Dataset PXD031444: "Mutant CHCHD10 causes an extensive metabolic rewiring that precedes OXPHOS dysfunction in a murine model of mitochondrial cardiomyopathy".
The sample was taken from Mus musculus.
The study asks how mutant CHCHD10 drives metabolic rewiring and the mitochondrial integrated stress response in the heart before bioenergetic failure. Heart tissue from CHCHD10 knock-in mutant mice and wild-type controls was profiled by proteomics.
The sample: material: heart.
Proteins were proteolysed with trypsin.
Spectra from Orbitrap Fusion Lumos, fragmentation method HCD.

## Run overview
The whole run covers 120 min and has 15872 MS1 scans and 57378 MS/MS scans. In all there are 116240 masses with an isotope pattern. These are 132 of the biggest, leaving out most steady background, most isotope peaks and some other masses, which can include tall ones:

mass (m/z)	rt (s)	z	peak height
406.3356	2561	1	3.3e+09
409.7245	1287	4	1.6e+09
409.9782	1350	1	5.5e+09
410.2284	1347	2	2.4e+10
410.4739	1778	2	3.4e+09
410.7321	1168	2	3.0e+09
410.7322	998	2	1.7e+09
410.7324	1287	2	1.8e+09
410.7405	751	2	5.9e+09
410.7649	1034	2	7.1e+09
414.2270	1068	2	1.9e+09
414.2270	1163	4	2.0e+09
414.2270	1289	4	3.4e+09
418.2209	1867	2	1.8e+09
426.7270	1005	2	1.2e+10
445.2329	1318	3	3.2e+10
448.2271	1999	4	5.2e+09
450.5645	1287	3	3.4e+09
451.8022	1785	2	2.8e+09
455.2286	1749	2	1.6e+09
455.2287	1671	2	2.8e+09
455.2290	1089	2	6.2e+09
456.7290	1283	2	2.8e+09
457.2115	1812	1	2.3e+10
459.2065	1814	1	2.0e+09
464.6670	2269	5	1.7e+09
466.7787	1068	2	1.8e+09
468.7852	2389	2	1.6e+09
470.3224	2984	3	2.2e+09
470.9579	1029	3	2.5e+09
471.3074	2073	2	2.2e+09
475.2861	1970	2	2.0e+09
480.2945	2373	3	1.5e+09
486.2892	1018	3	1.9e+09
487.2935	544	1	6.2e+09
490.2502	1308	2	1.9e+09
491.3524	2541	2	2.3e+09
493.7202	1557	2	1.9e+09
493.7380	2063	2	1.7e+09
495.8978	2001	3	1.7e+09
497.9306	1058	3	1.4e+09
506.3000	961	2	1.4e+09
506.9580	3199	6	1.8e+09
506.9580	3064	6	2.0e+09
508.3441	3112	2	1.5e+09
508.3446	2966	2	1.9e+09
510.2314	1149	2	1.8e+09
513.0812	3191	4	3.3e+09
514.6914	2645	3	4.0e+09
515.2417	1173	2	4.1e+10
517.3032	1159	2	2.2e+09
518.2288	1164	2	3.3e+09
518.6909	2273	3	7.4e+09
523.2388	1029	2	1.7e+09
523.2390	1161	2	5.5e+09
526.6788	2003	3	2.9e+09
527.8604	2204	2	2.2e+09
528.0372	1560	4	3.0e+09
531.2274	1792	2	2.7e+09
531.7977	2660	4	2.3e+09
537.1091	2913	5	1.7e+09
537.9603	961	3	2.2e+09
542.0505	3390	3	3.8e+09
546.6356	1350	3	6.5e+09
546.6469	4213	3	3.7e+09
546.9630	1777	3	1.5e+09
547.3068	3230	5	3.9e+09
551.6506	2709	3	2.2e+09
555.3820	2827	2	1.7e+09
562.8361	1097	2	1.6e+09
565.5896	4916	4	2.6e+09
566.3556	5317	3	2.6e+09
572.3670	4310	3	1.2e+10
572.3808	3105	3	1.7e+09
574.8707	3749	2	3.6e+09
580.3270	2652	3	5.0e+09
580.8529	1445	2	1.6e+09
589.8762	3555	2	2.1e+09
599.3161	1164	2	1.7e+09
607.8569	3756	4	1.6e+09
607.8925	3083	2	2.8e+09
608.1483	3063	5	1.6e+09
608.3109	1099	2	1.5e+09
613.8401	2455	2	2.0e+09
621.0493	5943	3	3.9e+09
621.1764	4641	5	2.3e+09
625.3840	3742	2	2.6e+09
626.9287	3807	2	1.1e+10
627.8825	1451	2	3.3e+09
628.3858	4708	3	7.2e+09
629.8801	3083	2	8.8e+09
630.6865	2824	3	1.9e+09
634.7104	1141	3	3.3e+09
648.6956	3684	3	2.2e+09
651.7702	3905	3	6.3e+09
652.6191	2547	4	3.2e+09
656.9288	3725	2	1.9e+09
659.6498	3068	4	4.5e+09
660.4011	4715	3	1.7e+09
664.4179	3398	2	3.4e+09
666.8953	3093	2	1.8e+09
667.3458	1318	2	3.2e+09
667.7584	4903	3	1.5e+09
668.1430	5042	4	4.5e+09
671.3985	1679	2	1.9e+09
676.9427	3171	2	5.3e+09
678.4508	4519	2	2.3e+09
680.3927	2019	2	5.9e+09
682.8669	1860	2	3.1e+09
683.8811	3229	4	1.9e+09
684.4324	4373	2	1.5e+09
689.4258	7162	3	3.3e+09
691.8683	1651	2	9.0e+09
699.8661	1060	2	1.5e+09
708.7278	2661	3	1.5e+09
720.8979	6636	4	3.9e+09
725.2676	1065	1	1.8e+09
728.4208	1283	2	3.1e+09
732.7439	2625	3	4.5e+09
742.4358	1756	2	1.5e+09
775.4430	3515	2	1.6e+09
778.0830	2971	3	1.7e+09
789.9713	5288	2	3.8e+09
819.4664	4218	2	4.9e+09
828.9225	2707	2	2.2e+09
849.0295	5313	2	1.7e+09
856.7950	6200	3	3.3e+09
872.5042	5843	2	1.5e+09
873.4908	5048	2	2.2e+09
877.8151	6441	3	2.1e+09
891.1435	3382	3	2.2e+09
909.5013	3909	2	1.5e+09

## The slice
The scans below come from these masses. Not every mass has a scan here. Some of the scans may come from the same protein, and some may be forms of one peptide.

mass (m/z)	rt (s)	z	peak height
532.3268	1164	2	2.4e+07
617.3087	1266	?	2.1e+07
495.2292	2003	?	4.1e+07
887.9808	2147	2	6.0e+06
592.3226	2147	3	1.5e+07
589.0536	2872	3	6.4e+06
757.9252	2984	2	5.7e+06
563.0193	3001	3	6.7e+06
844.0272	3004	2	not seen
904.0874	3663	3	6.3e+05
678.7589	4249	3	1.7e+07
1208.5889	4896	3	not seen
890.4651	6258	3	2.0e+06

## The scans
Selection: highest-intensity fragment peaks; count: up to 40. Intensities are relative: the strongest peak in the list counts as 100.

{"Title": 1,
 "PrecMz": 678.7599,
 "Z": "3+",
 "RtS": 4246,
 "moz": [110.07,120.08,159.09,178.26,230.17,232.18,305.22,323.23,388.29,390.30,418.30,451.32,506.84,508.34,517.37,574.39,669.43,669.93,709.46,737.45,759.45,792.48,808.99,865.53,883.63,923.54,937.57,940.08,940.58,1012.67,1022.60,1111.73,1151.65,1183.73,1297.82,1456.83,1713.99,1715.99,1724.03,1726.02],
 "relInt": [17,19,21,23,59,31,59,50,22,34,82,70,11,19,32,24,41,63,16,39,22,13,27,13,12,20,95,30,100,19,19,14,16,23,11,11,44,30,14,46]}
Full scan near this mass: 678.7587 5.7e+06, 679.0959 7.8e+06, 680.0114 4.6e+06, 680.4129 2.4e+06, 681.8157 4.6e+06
What each peak is: 451.32: y1 +K[TMTpro]; 883.63: y2 +K[TMTpro]; 1012.67: y3 +E; 506.84: y3++; 1111.73: y4 +V; 1297.82: y5 +W; 759.45: y7++ +GY; 808.99: y8++ +V; 418.30: b1 +[TMTpro]-I; 517.37: b2 +V; 574.39: b3 +G; 737.45: b4 +Y; 923.54: b5 +W; 1022.60: b6 +V; 1151.65: b7 +E; 792.48: b8++ +K[TMTpro]; 390.30: a1; 709.46: a4; 159.09: W immonium; 305.22: cleaved tag
Suggested sequence: [TMTpro]-IVGYWVEK[TMTpro]K[TMTpro] [near certain, 99%]
From: Titin (Ttn, A2ASS6)

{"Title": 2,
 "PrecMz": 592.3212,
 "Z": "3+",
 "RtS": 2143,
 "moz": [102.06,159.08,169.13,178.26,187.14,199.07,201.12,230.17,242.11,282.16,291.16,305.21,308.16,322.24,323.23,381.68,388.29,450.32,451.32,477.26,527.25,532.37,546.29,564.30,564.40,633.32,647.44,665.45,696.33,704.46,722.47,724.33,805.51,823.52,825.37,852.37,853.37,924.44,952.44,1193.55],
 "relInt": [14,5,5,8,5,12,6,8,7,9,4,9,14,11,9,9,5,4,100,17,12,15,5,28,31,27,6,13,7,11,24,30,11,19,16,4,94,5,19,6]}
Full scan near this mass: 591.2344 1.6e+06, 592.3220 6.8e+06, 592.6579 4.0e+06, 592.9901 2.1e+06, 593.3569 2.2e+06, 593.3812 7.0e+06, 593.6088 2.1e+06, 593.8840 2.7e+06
What each peak is: 451.32: y1 +K[TMTpro]; 564.40: y2 +I; 665.45: y3 +T; 722.47: y4 +G; 823.52: y5 +T; 477.26: b2 +[TMTpro]-GD; 564.30: b3 +S; 724.33: b4 +C[Carbamidomethyl]; 853.37: b5 +E; 952.44: b6 +V; 647.44: y3-H2O; 704.46: y4-H2O; 805.51: y5-H2O; 546.29: b3-H2O; 1193.55: b9-H2O; 696.33: a4; 825.37: a5; 924.44: a6; 159.08: int(TG); 201.12: int(VT); 102.06: E immonium; 305.21: cleaved tag
Suggested sequence: [TMTpro]-GDSC[Carbamidomethyl]EVTGTIK[TMTpro] [near certain, 99%]
From: Titin (Ttn, A2ASS6)

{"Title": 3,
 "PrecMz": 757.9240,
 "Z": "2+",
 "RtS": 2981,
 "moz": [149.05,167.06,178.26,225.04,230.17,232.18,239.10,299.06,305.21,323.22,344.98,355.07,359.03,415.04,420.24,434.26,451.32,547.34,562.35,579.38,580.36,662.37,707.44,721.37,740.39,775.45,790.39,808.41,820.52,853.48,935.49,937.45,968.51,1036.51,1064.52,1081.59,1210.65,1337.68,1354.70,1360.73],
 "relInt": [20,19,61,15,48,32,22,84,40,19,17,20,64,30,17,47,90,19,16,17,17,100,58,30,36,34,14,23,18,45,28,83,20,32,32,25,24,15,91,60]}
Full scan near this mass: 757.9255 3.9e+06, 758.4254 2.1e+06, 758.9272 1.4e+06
What each peak is: 451.32: y1 +K[TMTpro]; 580.36: y2 +E; 740.39: y3 +C[Carbamidomethyl]; 853.48: y4 +L; 968.51: y5 +D; 1081.59: y6 +L; 434.26: b1 +[TMTpro]-E; 547.34: b2 +L; 662.37: b3 +D; 775.45: b4 +L; 935.49: b5 +C[Carbamidomethyl]; 1064.52: b6 +E; 562.35: y2-H2O; 305.21: cleaved tag
Suggested sequence: [TMTpro]-ELDLC[Carbamidomethyl]EK[TMTpro] [near certain, 99%]
From: Titin (Ttn, A2ASS6)
Looks chimeric with: [TMTpro]-SVDDSEVGTGVTIGAQK[TMTpro] (3+, m/z 757.75): 579.38: y2; 707.44: y4; 721.37: b4; 808.41: b5; 820.52: y5; 937.45: b6; 1036.51: b7

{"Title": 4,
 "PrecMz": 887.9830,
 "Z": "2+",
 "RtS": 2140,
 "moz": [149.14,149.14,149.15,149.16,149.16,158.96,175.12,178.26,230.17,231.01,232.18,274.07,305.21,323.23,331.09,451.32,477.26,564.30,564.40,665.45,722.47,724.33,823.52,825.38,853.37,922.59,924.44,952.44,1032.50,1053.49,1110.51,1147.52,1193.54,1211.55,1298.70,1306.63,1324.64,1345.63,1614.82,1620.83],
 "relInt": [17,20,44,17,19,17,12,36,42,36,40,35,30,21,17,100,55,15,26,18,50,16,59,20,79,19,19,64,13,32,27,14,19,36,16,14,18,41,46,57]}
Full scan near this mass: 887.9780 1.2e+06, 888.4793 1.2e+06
Same neutral mass as scan 2, at another charge and at about the same time. Recurring here: that scan's b4, b5, b6, y1, y2, y3, y4 and y5.
What each peak is: 451.32: y1 +K[TMTpro]; 564.40: y2 +I; 665.45: y3 +T; 722.47: y4 +G; 823.52: y5 +T; 922.59: y6 +V; 1298.70: y9 +SC[Carbamidomethyl]E; 477.26: b2 +[TMTpro]-GD; 564.30: b3 +S; 724.33: b4 +C[Carbamidomethyl]; 853.37: b5 +E; 952.44: b6 +V; 1053.49: b7 +T; 1110.51: b8 +G; 1211.55: b9 +T; 1324.64: b10 +I; 1193.54: b9-H2O; 1306.63: b10-H2O; 825.38: a5; 924.44: a6; 305.21: cleaved tag
Suggested sequence: [TMTpro]-GDSC[Carbamidomethyl]EVTGTIK[TMTpro] [near certain, 99%]
From: Titin (Ttn, A2ASS6)

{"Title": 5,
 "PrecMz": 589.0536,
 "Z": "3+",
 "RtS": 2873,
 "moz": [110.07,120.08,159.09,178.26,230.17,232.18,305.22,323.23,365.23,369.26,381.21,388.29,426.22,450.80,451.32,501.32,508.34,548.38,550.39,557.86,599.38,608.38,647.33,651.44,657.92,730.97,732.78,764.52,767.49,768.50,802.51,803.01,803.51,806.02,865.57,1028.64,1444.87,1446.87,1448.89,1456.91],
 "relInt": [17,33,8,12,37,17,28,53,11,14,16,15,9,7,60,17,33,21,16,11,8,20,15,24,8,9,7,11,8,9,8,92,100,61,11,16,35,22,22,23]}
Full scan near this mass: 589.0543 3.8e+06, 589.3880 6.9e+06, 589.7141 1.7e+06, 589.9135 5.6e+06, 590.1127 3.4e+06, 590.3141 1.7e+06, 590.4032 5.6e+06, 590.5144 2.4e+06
What each peak is: 451.32: y1 +K[TMTpro]; 550.39: y2 +V; 651.44: y3 +T; 764.52: y4 +L; 865.57: y5 +T; 1028.64: y6 +Y; 369.26: b1++ +[TMTpro]-K[TMTpro]; 450.80: b2++ +Y; 501.32: b3++ +T; 557.86: b4++ +L; 608.38: b5++ +T; 657.92: b6++ +V; 599.38: b5-H2O++; 305.22: cleaved tag
Suggested sequence: [TMTpro]-K[TMTpro]YTLTVK[TMTpro] [near certain, 99%]
From: Titin (Ttn, A2ASS6) (or a close relative)

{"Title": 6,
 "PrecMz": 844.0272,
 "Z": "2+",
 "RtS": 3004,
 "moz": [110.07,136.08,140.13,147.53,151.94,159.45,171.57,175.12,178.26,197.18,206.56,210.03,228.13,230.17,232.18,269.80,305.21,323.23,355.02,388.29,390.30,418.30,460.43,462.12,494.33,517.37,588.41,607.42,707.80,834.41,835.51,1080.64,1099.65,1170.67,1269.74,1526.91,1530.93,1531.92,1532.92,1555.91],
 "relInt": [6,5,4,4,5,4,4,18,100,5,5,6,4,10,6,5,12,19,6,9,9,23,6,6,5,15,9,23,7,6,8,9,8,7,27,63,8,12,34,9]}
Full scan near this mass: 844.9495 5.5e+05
What each peak is: 175.12: y1 +R; 607.42: y2 +K[TMTpro]; 1099.65: y6; 1170.67: y7 +A; 1269.74: y8 +V; 418.30: b1 +[TMTpro]-I; 517.37: b2 +V; 588.41: b3 +A; 1080.64: b7; 390.30: a1; 835.51: prec-NH3++; 136.08: Y immonium; 305.21: cleaved tag
Suggested sequence: [TMTpro]-IVAYSIEK[TMTpro]R [near certain, 99%]
From: Titin (Ttn, A2ASS6)

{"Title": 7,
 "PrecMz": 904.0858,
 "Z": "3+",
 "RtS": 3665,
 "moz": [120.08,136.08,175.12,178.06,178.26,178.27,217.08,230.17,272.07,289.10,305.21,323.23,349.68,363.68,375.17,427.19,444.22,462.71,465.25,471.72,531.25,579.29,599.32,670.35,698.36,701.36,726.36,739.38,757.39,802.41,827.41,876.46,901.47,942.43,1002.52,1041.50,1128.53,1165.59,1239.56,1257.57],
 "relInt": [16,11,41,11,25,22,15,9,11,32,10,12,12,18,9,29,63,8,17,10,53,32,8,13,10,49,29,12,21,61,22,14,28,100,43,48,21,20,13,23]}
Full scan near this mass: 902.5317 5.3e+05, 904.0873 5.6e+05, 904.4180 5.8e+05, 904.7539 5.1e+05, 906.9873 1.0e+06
What each peak is: 175.12: y1 +R; 444.22: y4 +PGD; 531.25: y5 +S; 701.36: y7 +GL; 802.41: y8 +T; 901.47: y9 +V; 1002.52: y10 +T; 1165.59: y11 +Y; 465.25: b1 +[TMTpro]-C[Carbamidomethyl]; 579.29: b2 +N; 726.36: b3 +F; 827.41: b4 +T; 942.43: b5 +D; 1041.50: b6 +V; 1128.53: b7 +S; 1257.57: b8 +E; 427.19: y4-NH3; 1239.56: b8-H2O; 698.36: a3; 217.08: int(TD); 289.10: int(C[Carbamidomethyl]Q); 120.08: F immonium; 136.08: Y immonium; 305.21: cleaved tag
Suggested sequence: [TMTpro]-C[Carbamidomethyl]NFTDVSEC[Carbamidomethyl]QYTVTGLSPGDR [near certain, 99%]
From: Titin (Ttn, A2ASS6)

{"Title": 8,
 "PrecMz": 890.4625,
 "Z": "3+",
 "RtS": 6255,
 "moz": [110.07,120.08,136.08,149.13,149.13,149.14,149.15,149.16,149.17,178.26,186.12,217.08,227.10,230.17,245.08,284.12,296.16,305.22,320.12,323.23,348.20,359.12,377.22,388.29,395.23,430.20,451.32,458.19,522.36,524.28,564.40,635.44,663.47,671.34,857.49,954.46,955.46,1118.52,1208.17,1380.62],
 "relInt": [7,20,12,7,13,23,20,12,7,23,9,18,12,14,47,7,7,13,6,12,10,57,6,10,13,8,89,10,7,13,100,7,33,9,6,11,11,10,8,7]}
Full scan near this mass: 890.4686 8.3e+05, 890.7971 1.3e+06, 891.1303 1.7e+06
What each peak is: 451.32: y1 +K[TMTpro]; 564.40: y2 +I; 663.47: y3 +V; 245.08: b2 +DE; 359.12: b3 +N; 458.19: b4 +V; 217.08: a2; 430.20: a4; 227.10: int(PE); 284.12: int(GPE); 296.16: int(PPT); 320.12: int(FDG); 395.23: int(VPPT); 524.28: int(PPTVE); 671.34: int(PPTVEF); 120.08: F immonium; 136.08: Y immonium; 305.22: cleaved tag
Suggested sequence: DENVPPTVEFGPEYFDGLVIK[TMTpro] [very likely, 90%]
From: Titin (Ttn, A2ASS6)

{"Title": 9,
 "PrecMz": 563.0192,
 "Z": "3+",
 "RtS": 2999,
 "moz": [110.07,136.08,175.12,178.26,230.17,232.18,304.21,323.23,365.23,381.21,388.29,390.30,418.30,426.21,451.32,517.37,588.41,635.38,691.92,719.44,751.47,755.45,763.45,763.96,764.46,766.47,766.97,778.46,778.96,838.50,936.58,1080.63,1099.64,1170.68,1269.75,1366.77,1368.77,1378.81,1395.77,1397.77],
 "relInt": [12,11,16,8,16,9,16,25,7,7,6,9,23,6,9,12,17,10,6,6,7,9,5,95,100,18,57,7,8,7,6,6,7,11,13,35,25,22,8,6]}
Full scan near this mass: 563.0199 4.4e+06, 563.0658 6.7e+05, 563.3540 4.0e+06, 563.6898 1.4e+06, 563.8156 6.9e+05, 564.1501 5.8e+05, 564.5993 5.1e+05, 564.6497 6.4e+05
The same neutral mass as scan 6, at another charge and at about the same time. Shared peaks include scan 6's b1, b2, b3, b7, y1, y6, y7 and y8.
What each peak is: 175.12: y1 +R; 304.21: y2++ +K[TMTpro]; 936.58: y5 +SIE; 1099.64: y6 +Y; 1170.68: y7 +A; 1269.75: y8 +V; 635.38: y8++; 418.30: b1 +[TMTpro]-I; 517.37: b2 +V; 588.41: b3 +A; 751.47: b4 +Y; 838.50: b5 +S; 1080.63: b7 +IE; 719.44: y3-NH3; 390.30: a1; 136.08: Y immonium
Suggested sequence: [TMTpro]-IVAYSIEK[TMTpro]R [near certain, 99%]
From: Titin (Ttn, A2ASS6)

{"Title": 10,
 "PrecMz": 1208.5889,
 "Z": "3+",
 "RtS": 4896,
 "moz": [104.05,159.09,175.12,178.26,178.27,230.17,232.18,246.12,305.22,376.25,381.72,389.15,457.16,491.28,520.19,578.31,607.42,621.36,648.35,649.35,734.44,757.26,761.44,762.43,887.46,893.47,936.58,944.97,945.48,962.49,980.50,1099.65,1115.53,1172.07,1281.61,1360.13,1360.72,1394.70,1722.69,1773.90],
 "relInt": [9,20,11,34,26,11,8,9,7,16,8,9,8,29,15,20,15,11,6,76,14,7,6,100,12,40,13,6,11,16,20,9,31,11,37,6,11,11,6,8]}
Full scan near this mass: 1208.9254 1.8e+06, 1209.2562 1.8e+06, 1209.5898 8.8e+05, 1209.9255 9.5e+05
What each peak is: 175.12: y1 +R; 607.42: y2 +K[TMTpro]; 936.58: y5 +SIE; 1099.65: y6 +Y; 1360.72: y8 +TC[Carbamidomethyl]; 1773.90: y13; 887.46: y13++; 944.97: y14++ +D; 1115.53: y17++ +PED; 1172.07: y18++ +I; 376.25: b1 +[TMTpro]-A; 491.28: b2 +D; 578.31: b3 +S; 649.35: b4 +A; 762.43: b5 +I; 893.47: b6 +M; 980.50: b7 +S; 1281.61: b9 +WD; 1394.70: b10 +I; 962.49: b7-H2O; 621.36: a4; 734.44: a5; 389.15: int(SWD); 457.16: int(PEDD); 520.19: int(MSWD); 104.05: M immonium; 159.09: W immonium; 305.22: cleaved tag; 945.48: y14++ M+1
Suggested sequence: [TMTpro]-ADSAIMSWDIPEDDGGGEITC[Carbamidomethyl]YSIEK[TMTpro]R [near certain, 99%]
From: Titin (Ttn, A2ASS6)

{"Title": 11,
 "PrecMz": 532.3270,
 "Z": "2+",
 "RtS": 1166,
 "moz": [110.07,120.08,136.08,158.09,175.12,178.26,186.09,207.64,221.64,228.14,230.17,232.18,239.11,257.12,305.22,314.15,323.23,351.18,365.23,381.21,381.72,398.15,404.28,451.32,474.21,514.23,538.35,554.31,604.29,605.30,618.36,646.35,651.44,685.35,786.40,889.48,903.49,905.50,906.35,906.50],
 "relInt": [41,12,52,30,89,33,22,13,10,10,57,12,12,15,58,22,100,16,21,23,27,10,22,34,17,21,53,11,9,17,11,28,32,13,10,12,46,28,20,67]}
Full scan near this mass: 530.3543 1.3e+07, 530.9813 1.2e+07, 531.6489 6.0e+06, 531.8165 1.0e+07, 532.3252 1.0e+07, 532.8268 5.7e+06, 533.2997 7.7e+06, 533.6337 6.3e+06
What each peak is: 451.32: y1 +K[TMTpro]; 538.35: y2 +S; 651.44: y3 +I; 186.09: b2 +NA; 257.12: b3 +A; 314.15: b4 +G; 239.11: b3-H2O; 158.09: a2; 305.22: cleaved tag
Suggested sequence: NAAGVISK[TMTpro] [near certain, 99%]
From: Titin (Ttn, A2ASS6)

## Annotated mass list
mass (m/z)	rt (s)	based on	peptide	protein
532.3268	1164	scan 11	NAAGVISK[TMTpro]	Ttn
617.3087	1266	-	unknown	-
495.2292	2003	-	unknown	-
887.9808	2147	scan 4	[TMTpro]-GDSC[Carbamidomethyl]EVTGTIK[TMTpro]	Ttn
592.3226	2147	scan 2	[TMTpro]-GDSC[Carbamidomethyl]EVTGTIK[TMTpro]	Ttn
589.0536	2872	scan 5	[TMTpro]-K[TMTpro]YTLTVK[TMTpro]	Ttn (or a close relative)
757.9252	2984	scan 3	[TMTpro]-ELDLC[Carbamidomethyl]EK[TMTpro]	Ttn
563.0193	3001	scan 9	[TMTpro]-IVAYSIEK[TMTpro]R	Ttn
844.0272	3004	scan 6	[TMTpro]-IVAYSIEK[TMTpro]R	Ttn
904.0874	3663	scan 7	[TMTpro]-C[Carbamidomethyl]NFTDVSEC[Carbamidomethyl]QYTVTGLSPGDR	Ttn
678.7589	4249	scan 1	[TMTpro]-IVGYWVEK[TMTpro]K[TMTpro]	Ttn
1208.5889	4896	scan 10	[TMTpro]-ADSAIMSWDIPEDDGGGEITC[Carbamidomethyl]YSIEK[TMTpro]R	Ttn
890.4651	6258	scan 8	DENVPPTVEFGPEYFDGLVIK[TMTpro]	Ttn

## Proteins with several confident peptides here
- Scans 1, 2, 3, 4, 5, 6, 7, 8, 9, 10 and 11: 9 peptides of Titin (Ttn, A2ASS6). These scans cover residues 29460-29486, 29675-29683, 29692-29712, 29740-29760, 30126-30136, 30661-30669, 30809-30816, 30876-30882 and 30906-30912 of its 35213 residues. 1 of the peptides could also come from a close relative.